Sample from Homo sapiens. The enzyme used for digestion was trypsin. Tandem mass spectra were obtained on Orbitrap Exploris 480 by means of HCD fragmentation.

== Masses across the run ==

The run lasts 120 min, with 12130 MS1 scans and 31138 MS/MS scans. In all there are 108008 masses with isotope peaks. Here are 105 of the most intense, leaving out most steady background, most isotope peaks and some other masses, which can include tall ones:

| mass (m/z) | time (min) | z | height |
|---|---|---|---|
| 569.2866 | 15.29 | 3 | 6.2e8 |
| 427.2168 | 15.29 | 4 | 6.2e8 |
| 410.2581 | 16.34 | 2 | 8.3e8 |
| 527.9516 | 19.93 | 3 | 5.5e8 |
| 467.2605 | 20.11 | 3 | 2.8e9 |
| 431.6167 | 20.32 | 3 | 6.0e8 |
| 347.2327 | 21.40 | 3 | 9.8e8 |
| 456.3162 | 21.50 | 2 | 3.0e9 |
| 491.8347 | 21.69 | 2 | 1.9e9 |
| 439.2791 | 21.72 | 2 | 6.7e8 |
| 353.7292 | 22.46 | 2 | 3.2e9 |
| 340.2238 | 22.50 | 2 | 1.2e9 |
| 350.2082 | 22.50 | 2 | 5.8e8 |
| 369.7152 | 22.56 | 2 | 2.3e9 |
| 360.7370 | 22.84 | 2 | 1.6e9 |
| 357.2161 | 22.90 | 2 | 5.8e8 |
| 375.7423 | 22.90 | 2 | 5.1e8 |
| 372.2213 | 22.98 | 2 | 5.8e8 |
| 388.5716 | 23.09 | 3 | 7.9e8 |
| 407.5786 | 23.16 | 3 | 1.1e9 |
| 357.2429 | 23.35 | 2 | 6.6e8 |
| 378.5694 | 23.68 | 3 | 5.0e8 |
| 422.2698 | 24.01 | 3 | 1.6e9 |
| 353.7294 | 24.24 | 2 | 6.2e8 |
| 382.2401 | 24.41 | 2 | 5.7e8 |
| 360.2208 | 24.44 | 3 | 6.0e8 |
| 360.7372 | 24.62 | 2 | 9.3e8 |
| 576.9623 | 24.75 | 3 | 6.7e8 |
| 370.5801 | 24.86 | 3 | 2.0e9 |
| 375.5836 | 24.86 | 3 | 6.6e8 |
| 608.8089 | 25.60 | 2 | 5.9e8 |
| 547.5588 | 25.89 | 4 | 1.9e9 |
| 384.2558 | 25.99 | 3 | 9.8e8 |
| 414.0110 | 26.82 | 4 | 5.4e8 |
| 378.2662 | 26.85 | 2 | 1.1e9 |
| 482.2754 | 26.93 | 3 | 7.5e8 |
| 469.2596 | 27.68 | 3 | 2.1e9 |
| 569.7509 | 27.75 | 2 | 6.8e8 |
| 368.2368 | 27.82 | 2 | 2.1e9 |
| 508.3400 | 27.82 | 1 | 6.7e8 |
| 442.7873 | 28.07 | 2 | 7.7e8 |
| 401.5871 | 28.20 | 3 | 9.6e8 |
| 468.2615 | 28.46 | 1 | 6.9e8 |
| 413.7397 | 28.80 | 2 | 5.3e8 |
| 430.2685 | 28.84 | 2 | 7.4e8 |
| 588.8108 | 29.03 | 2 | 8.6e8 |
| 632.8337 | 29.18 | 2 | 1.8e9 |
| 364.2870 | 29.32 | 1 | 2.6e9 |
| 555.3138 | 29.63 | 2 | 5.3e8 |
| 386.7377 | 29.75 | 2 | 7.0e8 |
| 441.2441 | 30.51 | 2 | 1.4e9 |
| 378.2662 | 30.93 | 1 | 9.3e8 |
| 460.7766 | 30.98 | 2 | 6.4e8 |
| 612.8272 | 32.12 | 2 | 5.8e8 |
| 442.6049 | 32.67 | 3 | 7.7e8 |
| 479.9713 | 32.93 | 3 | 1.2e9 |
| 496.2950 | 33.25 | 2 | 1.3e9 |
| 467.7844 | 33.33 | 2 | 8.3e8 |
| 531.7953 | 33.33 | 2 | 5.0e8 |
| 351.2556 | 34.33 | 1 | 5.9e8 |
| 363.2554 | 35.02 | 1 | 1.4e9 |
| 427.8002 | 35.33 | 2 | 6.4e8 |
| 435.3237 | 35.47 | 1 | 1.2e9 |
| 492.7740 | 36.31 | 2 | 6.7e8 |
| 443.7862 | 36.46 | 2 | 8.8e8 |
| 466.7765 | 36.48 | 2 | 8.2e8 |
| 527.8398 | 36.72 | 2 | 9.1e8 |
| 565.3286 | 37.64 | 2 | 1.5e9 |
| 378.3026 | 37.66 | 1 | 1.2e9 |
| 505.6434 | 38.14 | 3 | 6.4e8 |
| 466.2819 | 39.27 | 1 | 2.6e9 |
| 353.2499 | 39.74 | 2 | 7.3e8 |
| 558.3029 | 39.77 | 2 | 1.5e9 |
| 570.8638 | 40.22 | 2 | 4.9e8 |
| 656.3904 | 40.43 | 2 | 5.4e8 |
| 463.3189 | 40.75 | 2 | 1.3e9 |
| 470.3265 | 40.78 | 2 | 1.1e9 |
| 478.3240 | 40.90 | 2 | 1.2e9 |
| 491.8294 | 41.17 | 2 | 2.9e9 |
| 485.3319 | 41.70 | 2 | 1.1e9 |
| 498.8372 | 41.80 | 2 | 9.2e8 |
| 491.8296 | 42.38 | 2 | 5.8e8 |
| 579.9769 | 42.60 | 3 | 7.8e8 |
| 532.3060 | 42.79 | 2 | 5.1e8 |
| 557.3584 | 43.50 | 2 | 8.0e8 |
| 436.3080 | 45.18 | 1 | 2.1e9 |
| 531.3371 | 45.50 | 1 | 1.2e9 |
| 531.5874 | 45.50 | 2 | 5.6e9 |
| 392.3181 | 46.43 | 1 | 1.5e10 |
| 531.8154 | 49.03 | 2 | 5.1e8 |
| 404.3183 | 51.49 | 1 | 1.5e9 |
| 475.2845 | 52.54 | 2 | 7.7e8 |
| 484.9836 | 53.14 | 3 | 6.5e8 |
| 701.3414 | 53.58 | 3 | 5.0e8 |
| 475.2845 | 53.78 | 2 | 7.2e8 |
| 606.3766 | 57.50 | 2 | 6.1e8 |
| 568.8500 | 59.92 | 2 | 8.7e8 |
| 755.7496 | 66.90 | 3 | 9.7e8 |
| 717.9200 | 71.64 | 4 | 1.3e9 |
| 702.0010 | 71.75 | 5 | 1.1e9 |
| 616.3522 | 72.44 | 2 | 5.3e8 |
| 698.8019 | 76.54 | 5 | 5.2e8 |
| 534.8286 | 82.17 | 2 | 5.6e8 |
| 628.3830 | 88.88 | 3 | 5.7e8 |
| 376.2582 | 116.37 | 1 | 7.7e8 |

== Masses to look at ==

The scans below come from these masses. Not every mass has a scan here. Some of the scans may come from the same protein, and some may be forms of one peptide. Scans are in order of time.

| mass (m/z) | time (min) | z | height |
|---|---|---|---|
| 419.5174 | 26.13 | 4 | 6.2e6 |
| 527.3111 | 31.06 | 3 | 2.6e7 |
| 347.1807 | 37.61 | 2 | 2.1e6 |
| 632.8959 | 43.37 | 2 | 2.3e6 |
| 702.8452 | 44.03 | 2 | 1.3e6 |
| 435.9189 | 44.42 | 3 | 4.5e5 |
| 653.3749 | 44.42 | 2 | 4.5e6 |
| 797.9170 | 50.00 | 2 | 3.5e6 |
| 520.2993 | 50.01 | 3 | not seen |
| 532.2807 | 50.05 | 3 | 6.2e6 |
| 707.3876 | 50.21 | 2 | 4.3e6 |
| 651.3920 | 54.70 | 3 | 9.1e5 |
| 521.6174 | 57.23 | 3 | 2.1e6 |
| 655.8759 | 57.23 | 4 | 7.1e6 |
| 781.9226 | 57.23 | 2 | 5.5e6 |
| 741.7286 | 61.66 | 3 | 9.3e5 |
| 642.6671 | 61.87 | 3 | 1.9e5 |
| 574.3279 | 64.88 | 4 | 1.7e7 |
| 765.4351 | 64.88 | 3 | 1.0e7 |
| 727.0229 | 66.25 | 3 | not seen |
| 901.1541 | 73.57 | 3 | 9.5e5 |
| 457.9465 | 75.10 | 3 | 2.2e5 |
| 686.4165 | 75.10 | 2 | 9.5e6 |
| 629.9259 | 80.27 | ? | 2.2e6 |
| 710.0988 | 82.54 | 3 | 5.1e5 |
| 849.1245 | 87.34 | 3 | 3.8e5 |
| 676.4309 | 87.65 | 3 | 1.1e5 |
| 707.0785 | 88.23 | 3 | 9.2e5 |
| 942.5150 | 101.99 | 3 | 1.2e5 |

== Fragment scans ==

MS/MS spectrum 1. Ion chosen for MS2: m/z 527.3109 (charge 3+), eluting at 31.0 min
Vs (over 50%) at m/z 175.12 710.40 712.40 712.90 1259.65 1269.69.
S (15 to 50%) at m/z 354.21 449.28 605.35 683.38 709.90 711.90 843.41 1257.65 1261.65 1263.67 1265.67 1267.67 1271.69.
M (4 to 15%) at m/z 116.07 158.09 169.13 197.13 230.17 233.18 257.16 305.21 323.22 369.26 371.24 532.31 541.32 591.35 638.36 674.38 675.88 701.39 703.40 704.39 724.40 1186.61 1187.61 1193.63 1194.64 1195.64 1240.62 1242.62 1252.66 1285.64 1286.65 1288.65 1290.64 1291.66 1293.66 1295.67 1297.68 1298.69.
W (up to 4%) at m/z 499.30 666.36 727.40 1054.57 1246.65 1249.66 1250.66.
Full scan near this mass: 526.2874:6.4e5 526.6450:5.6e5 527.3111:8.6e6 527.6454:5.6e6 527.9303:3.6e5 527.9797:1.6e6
Interpretation: (tmtpro)-K(tmtpro)C(cam)PSQPVR
Certainty: secure
Protein: Procollagen C-endopeptidase enhancer 1 (PCOLCE, Q15113)
Peaks accounted for: 158.09 is y1-NH3; 175.12 is y1; 257.16 is y2-NH3; 305.21 is tag ion; 354.21 is y3-NH3; 369.26 is b1++; 371.24 is y3; 449.28 is b2++; 499.30 is y4; 532.31 is b4-H2O++; 541.32 is b4++; 605.35 is b5++; 666.36 is y6-NH3; 683.38 is y6; 843.41 is y7

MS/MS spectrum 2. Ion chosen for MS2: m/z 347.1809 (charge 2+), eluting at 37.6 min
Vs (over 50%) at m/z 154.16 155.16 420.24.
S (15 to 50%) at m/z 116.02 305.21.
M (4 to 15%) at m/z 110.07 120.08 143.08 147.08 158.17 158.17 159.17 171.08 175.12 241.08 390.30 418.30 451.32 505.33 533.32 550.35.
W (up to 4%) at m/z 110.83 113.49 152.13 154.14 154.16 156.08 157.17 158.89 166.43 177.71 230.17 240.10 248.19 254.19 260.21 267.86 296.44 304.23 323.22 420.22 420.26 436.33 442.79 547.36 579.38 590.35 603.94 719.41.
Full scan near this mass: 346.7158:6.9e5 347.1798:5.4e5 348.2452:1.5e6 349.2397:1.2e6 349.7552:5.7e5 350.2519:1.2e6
Interpretation: no confident match

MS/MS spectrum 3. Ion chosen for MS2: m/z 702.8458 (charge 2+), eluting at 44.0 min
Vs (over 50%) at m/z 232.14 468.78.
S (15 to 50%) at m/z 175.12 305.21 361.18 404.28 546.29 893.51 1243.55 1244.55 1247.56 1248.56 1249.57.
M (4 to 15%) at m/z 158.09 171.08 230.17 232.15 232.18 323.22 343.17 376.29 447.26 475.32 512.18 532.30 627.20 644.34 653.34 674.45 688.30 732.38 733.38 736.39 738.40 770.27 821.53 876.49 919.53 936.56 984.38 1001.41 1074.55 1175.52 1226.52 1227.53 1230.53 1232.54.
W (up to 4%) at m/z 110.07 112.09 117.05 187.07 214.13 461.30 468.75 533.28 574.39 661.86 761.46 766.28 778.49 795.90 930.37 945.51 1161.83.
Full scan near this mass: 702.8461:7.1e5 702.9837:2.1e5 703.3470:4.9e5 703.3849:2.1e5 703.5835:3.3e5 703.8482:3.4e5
Interpretation: (tmtpro)-VAFRDC(triox)EGR
Certainty: probable
Protein: Fascin (FSCN1, Q16658)
Peaks accounted for: 112.09 is imm(R-NH3); 158.09 is y1-NH3; 175.12 is y1; 214.13 is y2-H2O; 232.14 is y2; 305.21 is tag ion; 343.17 is y3-H2O; 361.18 is y3; 376.29 is a1; 404.28 is b1; 447.26 is b5++; 475.32 is b2; 512.18 is y4; 627.20 is y5; 761.46 is b4-NH3; 766.28 is y6-NH3; 778.49 is b4; 876.49 is b5-NH3; 893.51 is b5; 930.37 is y7; 984.38 is y8-NH3; 1001.41 is y8

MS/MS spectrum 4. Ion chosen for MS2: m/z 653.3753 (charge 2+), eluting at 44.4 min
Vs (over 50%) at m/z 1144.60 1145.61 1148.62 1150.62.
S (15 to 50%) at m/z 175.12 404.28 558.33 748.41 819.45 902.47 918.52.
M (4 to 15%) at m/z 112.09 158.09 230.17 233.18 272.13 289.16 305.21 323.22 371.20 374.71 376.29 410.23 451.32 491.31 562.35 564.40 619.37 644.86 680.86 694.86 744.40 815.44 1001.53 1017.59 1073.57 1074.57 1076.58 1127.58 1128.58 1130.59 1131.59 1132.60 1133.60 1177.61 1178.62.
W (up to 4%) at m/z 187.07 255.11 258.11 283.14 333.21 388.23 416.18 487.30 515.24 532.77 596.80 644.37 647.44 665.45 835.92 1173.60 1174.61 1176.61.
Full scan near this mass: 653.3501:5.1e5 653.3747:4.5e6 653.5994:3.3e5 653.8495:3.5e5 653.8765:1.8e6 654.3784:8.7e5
Interpretation: (tmtpro)-VSAGEAVVNR
Certainty: secure
Protein: Proteasome subunit beta type-9 (PSMB9, P28065)
Peaks accounted for: 112.09 is imm(R-NH3); 158.09 is y1-NH3; 175.12 is y1; 258.11 is internal AGE; 272.13 is y2-NH3; 289.16 is y2; 305.21 is tag ion; 371.20 is y3-NH3; 376.29 is a1; 388.23 is y3; 404.28 is b1; 487.30 is y4; 491.31 is b2; 558.33 is y5; 562.35 is b3; 619.37 is b4; 644.37 is p-H2O++; 644.86 is p-NH3++; 744.40 is y7; 748.41 is b5; 815.44 is y8; 819.45 is b6; 902.47 is y9; 918.52 is b7; 1017.59 is b8

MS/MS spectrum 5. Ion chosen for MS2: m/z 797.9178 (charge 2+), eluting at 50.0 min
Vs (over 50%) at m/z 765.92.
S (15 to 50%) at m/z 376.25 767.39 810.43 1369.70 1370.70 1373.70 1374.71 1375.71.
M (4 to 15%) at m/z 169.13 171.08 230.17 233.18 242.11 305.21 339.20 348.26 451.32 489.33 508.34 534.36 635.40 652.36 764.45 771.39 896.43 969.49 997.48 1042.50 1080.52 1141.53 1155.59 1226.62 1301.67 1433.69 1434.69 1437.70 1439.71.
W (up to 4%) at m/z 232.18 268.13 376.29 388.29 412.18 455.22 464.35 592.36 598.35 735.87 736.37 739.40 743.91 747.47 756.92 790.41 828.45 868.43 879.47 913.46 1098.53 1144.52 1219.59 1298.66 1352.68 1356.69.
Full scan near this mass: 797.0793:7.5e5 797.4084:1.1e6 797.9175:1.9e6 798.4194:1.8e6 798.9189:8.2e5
Interpretation: (tmtpro)-ALM(diox)DETM(ox)K(tmtpro)
Certainty: probable
Protein: Apolipoprotein E (APOE, P02649)
Peaks accounted for: 305.21 is tag ion; 348.26 is a1; 376.25 is b1; 451.32 is y1; 489.33 is b2; 534.36 is y2-CH4SO; 598.35 is y2; 635.40 is y3-CH4SO; 652.36 is b3; 739.40 is a4; 764.45 is y4-CH4SO; 765.92 is p-CH4SO++; 767.39 is b4; 810.43 is y4-H2O; 828.45 is y4; 868.43 is a5; 879.47 is y5-CH4SO; 896.43 is b5; 969.49 is a6; 997.48 is b6; 1042.50 is y6-CH4SO; 1080.52 is b7-CH4SO; 1144.52 is b7; 1155.59 is y7-CH4SO; 1219.59 is y7

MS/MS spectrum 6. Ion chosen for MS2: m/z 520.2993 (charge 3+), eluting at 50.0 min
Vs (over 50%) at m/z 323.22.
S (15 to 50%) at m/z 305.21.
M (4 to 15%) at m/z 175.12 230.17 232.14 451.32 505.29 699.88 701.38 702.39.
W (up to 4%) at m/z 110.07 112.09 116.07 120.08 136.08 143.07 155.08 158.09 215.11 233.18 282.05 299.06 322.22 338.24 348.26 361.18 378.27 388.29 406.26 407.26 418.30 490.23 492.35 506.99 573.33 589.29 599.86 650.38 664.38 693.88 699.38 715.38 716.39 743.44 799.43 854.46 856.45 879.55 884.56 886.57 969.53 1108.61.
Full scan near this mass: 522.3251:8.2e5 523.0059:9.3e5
Interpretation: (tmtpro)-ERLGPLVEQ(deam)GR
Certainty: secure
Protein: Apolipoprotein E (APOE, P02649)
Peaks accounted for: 112.09 is imm(R-NH3); 158.09 is y1-NH3; 175.12 is y1; 215.11 is y2-NH3; 232.14 is y2; 305.21 is tag ion; 361.18 is y3; 406.26 is a1; 490.23 is y4; 573.33 is b2-NH3; 589.29 is y5; 599.86 is b8++; 664.38 is b9++; 743.44 is b4-NH3; 799.43 is y7; 856.45 is y8; 969.53 is y9; 1108.61 is y10-NH3

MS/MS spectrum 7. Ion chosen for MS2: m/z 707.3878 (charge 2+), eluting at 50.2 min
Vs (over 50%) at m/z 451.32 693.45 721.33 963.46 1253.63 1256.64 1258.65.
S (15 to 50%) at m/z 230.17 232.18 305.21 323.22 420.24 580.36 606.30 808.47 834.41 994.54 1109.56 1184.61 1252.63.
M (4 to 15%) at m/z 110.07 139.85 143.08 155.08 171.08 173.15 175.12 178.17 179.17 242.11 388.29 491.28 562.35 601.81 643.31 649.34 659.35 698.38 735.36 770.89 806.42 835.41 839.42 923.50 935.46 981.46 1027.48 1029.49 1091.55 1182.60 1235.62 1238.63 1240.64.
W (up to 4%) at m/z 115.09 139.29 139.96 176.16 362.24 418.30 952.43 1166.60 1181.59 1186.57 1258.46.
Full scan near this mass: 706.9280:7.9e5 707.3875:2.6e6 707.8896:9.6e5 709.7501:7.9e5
Interpretation: (tmtpro)-DADDLQ(deam)K(tmtpro)
Certainty: secure
Protein: Apolipoprotein E (APOE, P02649)
Peaks accounted for: 305.21 is tag ion; 420.24 is b1; 451.32 is y1; 491.28 is b2; 562.35 is y2-H2O; 580.36 is y2; 606.30 is b3; 693.45 is y3; 698.38 is p-H2O++; 721.33 is b4; 806.42 is a5; 808.47 is y4; 834.41 is b5; 923.50 is y5; 935.46 is a6; 963.46 is b6; 994.54 is y6

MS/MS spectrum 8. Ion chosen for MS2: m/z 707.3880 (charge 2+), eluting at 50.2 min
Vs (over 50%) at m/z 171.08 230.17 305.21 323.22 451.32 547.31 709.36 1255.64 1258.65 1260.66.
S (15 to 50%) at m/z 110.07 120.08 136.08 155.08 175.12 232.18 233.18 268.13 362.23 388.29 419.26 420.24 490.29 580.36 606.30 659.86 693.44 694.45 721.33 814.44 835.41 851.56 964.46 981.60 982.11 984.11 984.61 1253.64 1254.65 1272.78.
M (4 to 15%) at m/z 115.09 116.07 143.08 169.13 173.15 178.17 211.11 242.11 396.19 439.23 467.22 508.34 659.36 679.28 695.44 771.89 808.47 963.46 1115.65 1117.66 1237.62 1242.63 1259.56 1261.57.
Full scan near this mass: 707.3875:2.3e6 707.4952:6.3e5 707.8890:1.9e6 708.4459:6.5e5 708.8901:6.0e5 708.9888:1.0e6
The same precursor as scan 7 and at about the same time. Shared peaks include scan 7's b1, b3, b4, b6, y1, y2, y3 and y4.
Interpretation: (tmtpro)-DADDLQ(deam)K(tmtpro)
Certainty: favoured
Protein: Apolipoprotein E (APOE, P02649), if the peptide is right
Peaks accounted for: 305.21 is tag ion; 420.24 is b1; 451.32 is y1; 580.36 is y2; 606.30 is b3; 693.44 is y3; 721.33 is b4; 808.47 is y4; 963.46 is b6

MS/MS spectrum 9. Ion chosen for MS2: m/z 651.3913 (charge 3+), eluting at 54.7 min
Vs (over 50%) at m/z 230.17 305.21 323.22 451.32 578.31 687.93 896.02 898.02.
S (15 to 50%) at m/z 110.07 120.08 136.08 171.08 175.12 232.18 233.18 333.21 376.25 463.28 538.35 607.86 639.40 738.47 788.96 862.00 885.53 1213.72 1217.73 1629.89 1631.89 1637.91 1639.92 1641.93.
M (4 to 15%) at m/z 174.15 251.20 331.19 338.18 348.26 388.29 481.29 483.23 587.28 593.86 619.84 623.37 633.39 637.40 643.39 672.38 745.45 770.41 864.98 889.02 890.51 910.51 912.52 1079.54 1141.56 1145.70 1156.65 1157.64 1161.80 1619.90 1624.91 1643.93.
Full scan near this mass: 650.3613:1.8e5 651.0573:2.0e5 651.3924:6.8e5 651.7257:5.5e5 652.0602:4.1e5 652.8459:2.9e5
Interpretation: (tmtpro)-ASN(deam)GK(tmtpro)FVTSK(tmtpro)
Certainty: secure
Protein: Fascin (FSCN1, Q16658)
Peaks accounted for: 120.08 is imm(F); 305.21 is tag ion; 348.26 is a1; 376.25 is b1; 451.32 is y1; 463.28 is b2; 538.35 is y2; 578.31 is b3; 607.86 is b6++; 637.40 is internal GK(tmtpro)F; 639.40 is y3; 687.93 is y7++; 738.47 is y4; 745.45 is y8++; 788.96 is y9++; 885.53 is y5

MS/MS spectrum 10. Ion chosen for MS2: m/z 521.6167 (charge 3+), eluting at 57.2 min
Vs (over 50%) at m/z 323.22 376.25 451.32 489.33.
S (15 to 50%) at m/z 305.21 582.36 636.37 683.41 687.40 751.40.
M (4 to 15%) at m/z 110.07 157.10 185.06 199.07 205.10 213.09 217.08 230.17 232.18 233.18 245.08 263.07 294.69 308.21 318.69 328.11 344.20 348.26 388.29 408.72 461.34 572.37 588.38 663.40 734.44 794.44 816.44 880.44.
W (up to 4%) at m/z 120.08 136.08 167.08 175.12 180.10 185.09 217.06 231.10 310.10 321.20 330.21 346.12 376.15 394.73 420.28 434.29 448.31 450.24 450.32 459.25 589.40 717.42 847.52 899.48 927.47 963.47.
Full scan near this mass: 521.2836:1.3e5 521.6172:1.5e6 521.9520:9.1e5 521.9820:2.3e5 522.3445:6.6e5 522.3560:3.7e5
Relative to scan 5, this peptide measures about 31.99 Da lighter. The peaks in common include that scan's b1, b2 and y1.
Interpretation: (tmtpro)-ALM(ox)DETMK(tmtpro)
Certainty: secure
Protein: Apolipoprotein E (APOE, P02649)
Peaks accounted for: 213.09 is internal ET-H2O; 217.08 is internal DE-CO; 231.10 is internal ET; 245.08 is internal DE; 263.07 is internal M(ox)D; 305.21 is tag ion; 328.11 is internal DET-H2O; 346.12 is internal DET; 348.26 is a1; 376.15 is internal LM(ox)D; 376.25 is b1; 434.29 is y1-NH3; 451.32 is y1; 461.34 is a2; 489.33 is b2; 572.37 is b3-CH4SO; 582.36 is y2; 636.37 is b3; 683.41 is y3; 687.40 is b4-CH4SO; 751.40 is b4; 794.44 is y4-H2O; 816.44 is b5-CH4SO; 880.44 is b5; 927.47 is y5; 963.47 is b6-H2O
Likely also present: (tmtpro)-SISAALEHK(tmtpro) [z=3] - 588.38 is y2; 663.40 is b4; 717.42 is y3; 734.44 is b5; 847.52 is b6

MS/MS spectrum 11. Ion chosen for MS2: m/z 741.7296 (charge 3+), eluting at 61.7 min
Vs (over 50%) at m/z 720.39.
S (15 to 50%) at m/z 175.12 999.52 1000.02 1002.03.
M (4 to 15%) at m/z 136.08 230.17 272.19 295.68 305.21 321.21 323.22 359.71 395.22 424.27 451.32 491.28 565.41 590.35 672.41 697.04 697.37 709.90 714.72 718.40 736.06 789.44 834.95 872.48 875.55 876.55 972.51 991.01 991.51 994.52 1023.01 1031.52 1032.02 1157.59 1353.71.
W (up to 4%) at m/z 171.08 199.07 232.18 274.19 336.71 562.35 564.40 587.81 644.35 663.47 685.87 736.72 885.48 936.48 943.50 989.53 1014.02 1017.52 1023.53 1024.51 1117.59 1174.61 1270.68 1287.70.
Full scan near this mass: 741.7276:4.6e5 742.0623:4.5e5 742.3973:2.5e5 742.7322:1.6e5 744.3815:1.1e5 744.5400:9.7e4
Interpretation: (tmtpro)-GEVQAM(ox)LGQSTEELRVR
Certainty: secure
Protein: Apolipoprotein E (APOE, P02649)
Peaks accounted for: 175.12 is y1; 272.19 is y4++; 274.19 is y2; 305.21 is tag ion; 336.71 is y5++; 491.28 is b2; 562.35 is a3; 587.81 is y10++; 590.35 is b3; 644.35 is y11++; 672.41 is y5; 718.40 is b4; 720.39 is p-CH4SO+++; 789.44 is b5; 872.48 is b6-CH4SO; 885.48 is y7-NH3; 936.48 is b6; 972.51 is y8-NH3; 989.53 is y8; 1117.59 is y9; 1157.59 is y10-NH3; 1174.61 is y10; 1270.68 is y11-NH3; 1287.70 is y11

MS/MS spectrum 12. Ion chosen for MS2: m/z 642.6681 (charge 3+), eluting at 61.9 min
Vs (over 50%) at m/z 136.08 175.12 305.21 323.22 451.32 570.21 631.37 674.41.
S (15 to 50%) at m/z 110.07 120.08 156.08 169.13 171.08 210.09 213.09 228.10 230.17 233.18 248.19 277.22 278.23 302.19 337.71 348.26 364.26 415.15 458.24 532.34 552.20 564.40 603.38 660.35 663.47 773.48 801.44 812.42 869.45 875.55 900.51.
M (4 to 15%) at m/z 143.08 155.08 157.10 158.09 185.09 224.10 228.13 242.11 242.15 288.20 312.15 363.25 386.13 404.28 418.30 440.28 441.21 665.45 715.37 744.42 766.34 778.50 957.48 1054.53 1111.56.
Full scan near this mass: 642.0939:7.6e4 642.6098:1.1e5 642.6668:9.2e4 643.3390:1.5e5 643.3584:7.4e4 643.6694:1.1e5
Interpretation: (tmtpro)-VQAAVGTSAAPVPSDN(deam)H
Certainty: secure
Protein: Apolipoprotein E (APOE, P02649)
Peaks accounted for: 110.07 is imm(H); 156.08 is y1; 228.13 is internal AVG; 242.15 is internal AAV; 305.21 is tag ion; 386.13 is y3; 404.28 is b1; 415.15 is internal PSDN(deam); 532.34 is b2; 552.20 is y5-H2O; 570.21 is y5; 603.38 is b3; 674.41 is b4; 766.34 is y7; 773.48 is b5

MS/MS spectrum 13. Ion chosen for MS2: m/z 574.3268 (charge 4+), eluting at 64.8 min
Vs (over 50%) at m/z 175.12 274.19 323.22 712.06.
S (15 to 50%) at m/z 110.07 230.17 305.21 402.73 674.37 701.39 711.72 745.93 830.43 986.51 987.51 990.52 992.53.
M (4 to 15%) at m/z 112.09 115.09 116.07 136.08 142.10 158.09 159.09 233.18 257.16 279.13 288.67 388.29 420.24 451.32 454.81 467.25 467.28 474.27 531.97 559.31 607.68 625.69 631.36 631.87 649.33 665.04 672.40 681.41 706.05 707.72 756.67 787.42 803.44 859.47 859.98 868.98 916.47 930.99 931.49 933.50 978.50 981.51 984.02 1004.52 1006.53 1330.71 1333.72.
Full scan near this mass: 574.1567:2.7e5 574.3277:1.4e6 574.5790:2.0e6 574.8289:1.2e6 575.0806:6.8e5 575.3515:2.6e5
Interpretation: (tmtpro)-DRLDEVK(tmtpro)EQVAEVR
Certainty: secure
Protein: Apolipoprotein E (APOE, P02649)
Peaks accounted for: 112.09 is imm(R-NH3); 158.09 is y1-NH3; 175.12 is y1; 257.16 is y2-NH3; 274.19 is y2; 288.67 is b2++; 305.21 is tag ion; 402.73 is b4++; 420.24 is b1; 467.25 is b5++; 474.27 is y4; 531.97 is b8+++; 559.31 is b2-NH3; 607.68 is b10+++; 625.69 is y13+++; 631.36 is b11+++; 631.87 is y8++; 672.40 is b3-NH3; 674.37 is b12+++; 681.41 is y9++; 701.39 is y6; 745.93 is y10++; 787.42 is b4-NH3; 803.44 is y11++; 830.43 is y7; 859.98 is y12++; 916.47 is b5-NH3; 933.50 is b5

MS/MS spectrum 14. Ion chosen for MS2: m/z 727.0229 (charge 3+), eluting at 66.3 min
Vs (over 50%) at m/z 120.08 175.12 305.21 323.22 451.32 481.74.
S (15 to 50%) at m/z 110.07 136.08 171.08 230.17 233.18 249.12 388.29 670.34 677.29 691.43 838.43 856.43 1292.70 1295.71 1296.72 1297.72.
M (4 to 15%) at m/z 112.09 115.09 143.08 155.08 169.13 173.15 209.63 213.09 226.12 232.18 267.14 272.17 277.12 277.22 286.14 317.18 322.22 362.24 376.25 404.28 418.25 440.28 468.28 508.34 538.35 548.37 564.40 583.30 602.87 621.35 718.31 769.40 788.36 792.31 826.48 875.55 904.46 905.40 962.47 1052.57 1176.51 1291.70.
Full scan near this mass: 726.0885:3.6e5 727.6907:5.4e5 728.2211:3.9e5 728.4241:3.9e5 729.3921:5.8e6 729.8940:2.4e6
Interpretation: (tmtpro)-YDSVSVFN(deam)GAVSDDSRR
Certainty: probable
Protein: Procollagen C-endopeptidase enhancer 1 (PCOLCE, Q15113)
Peaks accounted for: 112.09 is imm(R-NH3); 120.08 is imm(F); 136.08 is imm(Y); 175.12 is y1; 209.63 is y3++; 267.14 is y4++; 305.21 is tag ion; 418.25 is y3; 440.28 is a1; 468.28 is b1; 481.74 is y9++; 583.30 is b2; 670.34 is b3; 718.31 is y6-NH3; 769.40 is b4; 838.43 is b5-H2O; 856.43 is b5; 962.47 is y9

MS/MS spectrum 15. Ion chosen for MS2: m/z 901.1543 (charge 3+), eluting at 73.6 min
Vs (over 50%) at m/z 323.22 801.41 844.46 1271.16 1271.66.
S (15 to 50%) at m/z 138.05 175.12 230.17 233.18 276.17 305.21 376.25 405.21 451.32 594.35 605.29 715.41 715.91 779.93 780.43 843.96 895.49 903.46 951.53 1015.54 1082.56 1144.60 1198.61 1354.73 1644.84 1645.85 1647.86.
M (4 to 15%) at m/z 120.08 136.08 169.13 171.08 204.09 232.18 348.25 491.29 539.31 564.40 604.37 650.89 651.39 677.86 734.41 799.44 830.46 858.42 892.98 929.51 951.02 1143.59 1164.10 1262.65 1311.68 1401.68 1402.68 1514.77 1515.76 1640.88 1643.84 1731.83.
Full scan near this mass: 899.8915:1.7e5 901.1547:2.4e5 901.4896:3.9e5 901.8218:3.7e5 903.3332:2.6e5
Interpretation: (tmtpro)-AYK(tmtpro)SELEEQLTPVAEETR
Certainty: secure
Protein: Apolipoprotein E (APOE, P02649)
Peaks accounted for: 136.08 is imm(Y); 175.12 is y1; 276.17 is y2; 305.21 is tag ion; 348.25 is a1; 376.25 is b1; 405.21 is y3; 539.31 is b2; 594.35 is b5++; 605.29 is y5; 650.89 is b6++; 651.39 is b6++ isotope; 715.41 is b7++; 715.91 is b7++ isotope; 779.93 is b8++; 780.43 is b8++ isotope; 801.41 is y7; 843.96 is b9++; 844.46 is b9++ isotope; 895.49 is p-NH3+++; 951.02 is b11++; 1015.54 is y9; 1143.59 is y10; 1144.60 is y10 isotope; 1401.68 is y12; 1402.68 is y12 isotope; 1514.77 is y13; 1515.76 is y13 isotope

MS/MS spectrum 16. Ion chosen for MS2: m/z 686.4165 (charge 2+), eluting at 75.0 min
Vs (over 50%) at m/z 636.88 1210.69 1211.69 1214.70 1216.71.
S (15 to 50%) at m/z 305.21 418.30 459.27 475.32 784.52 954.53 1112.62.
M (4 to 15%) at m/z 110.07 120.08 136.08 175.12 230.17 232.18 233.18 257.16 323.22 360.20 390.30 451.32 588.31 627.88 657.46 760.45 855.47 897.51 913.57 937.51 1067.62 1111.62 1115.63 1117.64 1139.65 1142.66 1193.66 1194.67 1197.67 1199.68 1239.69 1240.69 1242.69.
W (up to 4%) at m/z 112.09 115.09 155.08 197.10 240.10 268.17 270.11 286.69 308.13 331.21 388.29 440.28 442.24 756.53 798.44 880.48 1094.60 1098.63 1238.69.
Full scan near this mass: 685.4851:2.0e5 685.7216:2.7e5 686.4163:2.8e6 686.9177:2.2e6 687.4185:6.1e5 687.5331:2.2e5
Interpretation: (tmtpro)-LGPLVEQGRV
Certainty: secure
Protein: Apolipoprotein E (APOE, P02649)
Peaks accounted for: 112.09 is imm(R-NH3); 257.16 is y2-NH3; 268.17 is internal GPL; 305.21 is tag ion; 331.21 is y3; 390.30 is a1; 418.30 is b1; 442.24 is y4-NH3; 459.27 is y4; 475.32 is b2; 588.31 is y5; 627.88 is b9++; 756.53 is a5; 784.52 is b5; 880.48 is y8-NH3; 897.51 is y8; 913.57 is b6; 937.51 is y9-NH3; 954.53 is y9

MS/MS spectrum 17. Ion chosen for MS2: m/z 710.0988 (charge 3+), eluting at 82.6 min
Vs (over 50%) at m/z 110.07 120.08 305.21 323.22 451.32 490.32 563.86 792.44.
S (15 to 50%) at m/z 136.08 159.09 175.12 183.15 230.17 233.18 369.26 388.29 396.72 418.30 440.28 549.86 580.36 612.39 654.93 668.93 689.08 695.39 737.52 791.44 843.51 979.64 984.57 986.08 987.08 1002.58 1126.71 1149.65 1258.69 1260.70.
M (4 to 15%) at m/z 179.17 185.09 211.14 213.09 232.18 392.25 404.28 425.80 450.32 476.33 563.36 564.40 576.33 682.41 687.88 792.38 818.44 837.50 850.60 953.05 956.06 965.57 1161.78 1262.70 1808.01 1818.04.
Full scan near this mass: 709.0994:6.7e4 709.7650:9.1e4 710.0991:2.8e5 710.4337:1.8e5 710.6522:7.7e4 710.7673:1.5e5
Interpretation: (tmtpro)-K(tmtpro)IEFPLPDEK(tmtpro)
Certainty: secure
Protein: 26S proteasome regulatory subunit 4 (PSMC1, P62191)
Peaks accounted for: 120.08 is imm(F); 183.15 is internal PL-CO; 185.09 is internal PD-CO; 211.14 is internal PL; 213.09 is internal PD; 305.21 is tag ion; 369.26 is b1++; 396.72 is y4++; 425.80 is b2++; 451.32 is y1; 490.32 is b3++; 563.86 is b4++; 580.36 is y2; 612.39 is b5++; 668.93 is b6++; 695.39 is y3; 737.52 is b1; 792.44 is y4; 850.60 is b2; 979.64 is b3; 984.57 is y6-H2O; 1002.58 is y6; 1126.71 is b4; 1149.65 is y7

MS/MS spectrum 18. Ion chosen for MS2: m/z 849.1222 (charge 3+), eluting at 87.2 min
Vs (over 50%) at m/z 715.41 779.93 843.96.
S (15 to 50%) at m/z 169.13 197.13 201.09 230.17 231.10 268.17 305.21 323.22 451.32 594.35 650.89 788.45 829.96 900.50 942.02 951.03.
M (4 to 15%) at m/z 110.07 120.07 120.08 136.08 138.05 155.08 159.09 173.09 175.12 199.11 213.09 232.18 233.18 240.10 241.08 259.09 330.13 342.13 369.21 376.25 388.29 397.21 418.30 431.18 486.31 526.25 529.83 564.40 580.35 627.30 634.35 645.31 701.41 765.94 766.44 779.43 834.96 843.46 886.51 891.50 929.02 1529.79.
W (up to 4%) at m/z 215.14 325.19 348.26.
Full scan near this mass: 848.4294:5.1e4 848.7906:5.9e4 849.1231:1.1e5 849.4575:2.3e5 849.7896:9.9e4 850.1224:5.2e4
Against scan 15, the neutral mass is about 156.10 Da lighter. Shared peaks include that scan's b1, b5++, b6++, b7++, b8++, b9++ and b11++. Moved by the same mass: that scan's y2 to 120.07 (y1 here), y7 to 645.31 (y6 here).
Interpretation: (tmtpro)-AYK(tmtpro)SELEEQLTPVAEET
Certainty: secure
Protein: Apolipoprotein E (APOE, P02649)
Peaks accounted for: 120.07 is y1; 136.08 is imm(Y); 169.13 is internal PV-CO; 173.09 is internal AE-CO; 197.13 is internal PV; 199.11 is internal TP; 201.09 is internal AE; 215.14 is internal LT; 231.10 is y2-H2O; 241.08 is internal EE-H2O; 259.09 is internal EE; 268.17 is internal PVA; 305.21 is tag ion; 330.13 is internal AEE; 348.26 is a1; 369.21 is internal TPVA; 376.25 is b1; 397.21 is internal PVAE; 431.18 is y4-H2O; 486.31 is b3++; 526.25 is internal PVAEE; 529.83 is b4++; 594.35 is b5++; 627.30 is y6-H2O; 645.31 is y6; 650.89 is b6++; 715.41 is b7++; 779.93 is b8++; 834.96 is b9-H2O++; 843.96 is b9++; 891.50 is b10-H2O++; 900.50 is b10++; 942.02 is b11-H2O++; 951.03 is b11++

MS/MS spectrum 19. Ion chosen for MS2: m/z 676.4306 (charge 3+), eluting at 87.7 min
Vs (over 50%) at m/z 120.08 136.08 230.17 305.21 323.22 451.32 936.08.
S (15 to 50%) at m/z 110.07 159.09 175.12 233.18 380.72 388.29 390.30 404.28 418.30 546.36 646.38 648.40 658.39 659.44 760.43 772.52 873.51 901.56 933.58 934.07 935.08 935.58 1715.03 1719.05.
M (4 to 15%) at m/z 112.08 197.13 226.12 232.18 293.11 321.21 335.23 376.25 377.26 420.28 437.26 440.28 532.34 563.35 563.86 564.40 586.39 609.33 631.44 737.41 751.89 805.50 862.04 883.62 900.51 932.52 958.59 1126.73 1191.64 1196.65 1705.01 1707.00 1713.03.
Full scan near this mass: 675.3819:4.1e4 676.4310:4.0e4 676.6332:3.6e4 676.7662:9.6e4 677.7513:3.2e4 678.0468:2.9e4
Interpretation: (tmtpro)-IQILEGWK(tmtpro)K(tmtpro)
Certainty: secure
Protein: NAD(P)H dehydrogenase [quinone] 1 (NQO1, P15559)
Peaks accounted for: 159.09 is imm(W); 305.21 is tag ion; 390.30 is a1; 418.30 is b1; 451.32 is y1; 546.36 is b2; 563.86 is y4++; 631.44 is a3; 659.44 is b3; 772.52 is b4; 805.50 is y8++; 883.62 is y2; 901.56 is b5; 958.59 is b6; 1126.73 is y4

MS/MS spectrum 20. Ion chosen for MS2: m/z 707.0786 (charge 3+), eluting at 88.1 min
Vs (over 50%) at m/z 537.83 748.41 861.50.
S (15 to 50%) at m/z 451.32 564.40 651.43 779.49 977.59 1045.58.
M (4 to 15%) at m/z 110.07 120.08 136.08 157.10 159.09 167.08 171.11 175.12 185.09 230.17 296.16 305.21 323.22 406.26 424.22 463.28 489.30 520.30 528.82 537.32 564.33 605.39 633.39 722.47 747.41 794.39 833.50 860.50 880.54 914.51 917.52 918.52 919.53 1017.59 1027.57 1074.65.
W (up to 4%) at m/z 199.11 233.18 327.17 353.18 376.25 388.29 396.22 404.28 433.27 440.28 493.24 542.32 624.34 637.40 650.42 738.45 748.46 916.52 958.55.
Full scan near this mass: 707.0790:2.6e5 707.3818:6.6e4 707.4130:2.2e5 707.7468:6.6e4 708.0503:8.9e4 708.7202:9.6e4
Interpretation: (tmtpro)-TGGLDLPSPPTGASLK(tmtpro)
Certainty: secure
Protein: Procollagen C-endopeptidase enhancer 1 (PCOLCE, Q15113)
Peaks accounted for: 157.10 is internal PS-CO; 167.08 is internal PS-H2O; 171.11 is internal GL; 185.09 is internal PS; 199.11 is internal PT; 296.16 is internal PPT; 305.21 is tag ion; 327.17 is internal PTGA; 353.18 is internal PPTG; 406.26 is b1; 424.22 is internal PPTGA; 451.32 is y1; 463.28 is b2; 489.30 is y7++; 520.30 is b3; 528.82 is y8-H2O++; 537.83 is y8++; 564.40 is y2; 605.39 is a4; 633.39 is b4; 651.43 is y3; 722.47 is y4; 748.41 is b5; 779.49 is y5; 833.50 is a6; 861.50 is b6; 880.54 is y6; 958.55 is b7; 977.59 is y7; 1017.59 is a8; 1027.57 is b8-H2O; 1045.58 is b8; 1074.65 is y8

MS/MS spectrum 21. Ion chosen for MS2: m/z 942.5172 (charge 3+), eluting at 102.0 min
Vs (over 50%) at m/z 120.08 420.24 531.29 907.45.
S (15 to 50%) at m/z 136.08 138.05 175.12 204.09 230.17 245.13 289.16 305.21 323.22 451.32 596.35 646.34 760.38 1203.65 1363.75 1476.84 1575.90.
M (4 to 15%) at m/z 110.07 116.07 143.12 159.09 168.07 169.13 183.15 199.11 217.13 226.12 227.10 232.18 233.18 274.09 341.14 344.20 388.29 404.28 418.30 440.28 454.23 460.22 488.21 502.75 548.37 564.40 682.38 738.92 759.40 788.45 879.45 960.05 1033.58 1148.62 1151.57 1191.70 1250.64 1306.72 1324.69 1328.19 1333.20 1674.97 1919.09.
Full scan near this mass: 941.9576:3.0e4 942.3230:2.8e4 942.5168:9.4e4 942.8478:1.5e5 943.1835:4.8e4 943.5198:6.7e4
Interpretation: (tmtpro)-DPENFPFVVLGN(deam)K(tmtpro)IDLENR
Certainty: secure
Protein: Ras-related protein Rab-7a (RAB7A, P51149)
Peaks accounted for: 120.08 is imm(F); 175.12 is y1; 199.11 is internal PE-CO; 217.13 is internal FP-CO; 227.10 is internal PE; 245.13 is internal FP; 289.16 is y2; 305.21 is tag ion; 341.14 is internal PEN; 344.20 is internal PFV; 420.24 is b1; 488.21 is internal PENF; 531.29 is y4; 596.35 is y7++; 646.34 is b3; 682.38 is y9++; 738.92 is y10++; 759.40 is y6; 760.38 is b4; 788.45 is y11++; 879.45 is a5; 907.45 is b5; 960.05 is y14++; 1033.58 is y15++; 1151.57 is b7; 1191.70 is y7; 1203.65 is y18++; 1250.64 is b8; 1306.72 is y8; 1363.75 is y9; 1476.84 is y10; 1575.90 is y11; 1674.97 is y12; 1919.09 is y14

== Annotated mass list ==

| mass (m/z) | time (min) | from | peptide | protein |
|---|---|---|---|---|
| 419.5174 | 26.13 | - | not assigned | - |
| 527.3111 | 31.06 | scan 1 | (tmtpro)-K(tmtpro)C(cam)PSQPVR | PCOLCE |
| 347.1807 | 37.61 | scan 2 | not assigned | - |
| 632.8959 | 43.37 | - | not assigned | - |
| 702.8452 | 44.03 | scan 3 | (tmtpro)-VAFRDC(triox)EGR | FSCN1 |
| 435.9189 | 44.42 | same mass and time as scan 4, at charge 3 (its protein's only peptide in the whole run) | (tmtpro)-VSAGEAVVNR | PSMB9 (rests on one peptide) |
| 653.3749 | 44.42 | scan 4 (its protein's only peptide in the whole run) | (tmtpro)-VSAGEAVVNR | PSMB9 (rests on one peptide) |
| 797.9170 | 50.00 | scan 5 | (tmtpro)-ALM(diox)DETM(ox)K(tmtpro) | APOE |
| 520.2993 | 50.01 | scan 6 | (tmtpro)-ERLGPLVEQ(deam)GR | APOE |
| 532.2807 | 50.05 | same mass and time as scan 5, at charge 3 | (tmtpro)-ALM(diox)DETM(ox)K(tmtpro) | APOE |
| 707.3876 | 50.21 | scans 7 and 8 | (tmtpro)-DADDLQ(deam)K(tmtpro) | APOE |
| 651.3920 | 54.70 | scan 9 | (tmtpro)-ASN(deam)GK(tmtpro)FVTSK(tmtpro) | FSCN1 |
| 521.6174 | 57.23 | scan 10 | (tmtpro)-ALM(ox)DETMK(tmtpro) | APOE |
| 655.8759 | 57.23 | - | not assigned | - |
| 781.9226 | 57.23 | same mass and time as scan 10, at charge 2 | (tmtpro)-ALM(ox)DETMK(tmtpro) | APOE |
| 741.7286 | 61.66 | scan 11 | (tmtpro)-GEVQAM(ox)LGQSTEELRVR | APOE |
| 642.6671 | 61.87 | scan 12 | (tmtpro)-VQAAVGTSAAPVPSDN(deam)H | APOE |
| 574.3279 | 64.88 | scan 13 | (tmtpro)-DRLDEVK(tmtpro)EQVAEVR | APOE |
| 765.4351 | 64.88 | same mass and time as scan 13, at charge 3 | (tmtpro)-DRLDEVK(tmtpro)EQVAEVR | APOE |
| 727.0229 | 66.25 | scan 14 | (tmtpro)-YDSVSVFN(deam)GAVSDDSRR | PCOLCE |
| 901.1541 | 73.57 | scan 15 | (tmtpro)-AYK(tmtpro)SELEEQLTPVAEETR | APOE |
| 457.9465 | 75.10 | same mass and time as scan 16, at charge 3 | (tmtpro)-LGPLVEQGRV | APOE |
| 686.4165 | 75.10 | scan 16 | (tmtpro)-LGPLVEQGRV | APOE |
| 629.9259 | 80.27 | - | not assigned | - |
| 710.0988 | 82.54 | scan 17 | (tmtpro)-K(tmtpro)IEFPLPDEK(tmtpro) | PSMC1 |
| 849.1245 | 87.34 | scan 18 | (tmtpro)-AYK(tmtpro)SELEEQLTPVAEET | APOE |
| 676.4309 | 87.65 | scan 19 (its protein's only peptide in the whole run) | (tmtpro)-IQILEGWK(tmtpro)K(tmtpro) | NQO1 (rests on one peptide) |
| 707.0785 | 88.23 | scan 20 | (tmtpro)-TGGLDLPSPPTGASLK(tmtpro) | PCOLCE |
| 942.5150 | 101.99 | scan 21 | (tmtpro)-DPENFPFVVLGN(deam)K(tmtpro)IDLENR | RAB7A |

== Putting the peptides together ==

- Scans 1, 14 and 20: 3 peptides of Procollagen C-endopeptidase enhancer 1 (PCOLCE, Q15113). These scans cover residues 215-231, 366-381 and 436-443 of its 449 residues.
- Scans 3 and 9: 2 peptides of Fascin (FSCN1, Q16658). These scans cover residues 221-229 and 349-358 of its 493 residues.
- Scans 5, 6, 7, 10, 11, 12, 13, 15, 16 and 18: 9 peptides of Apolipoprotein E (APOE, P02649). These scans cover residues 80-87, 91-108, 138-154, 169-175, 197-208, 245-258 and 301-317 of its 317 residues. Scan 8 may belong here too.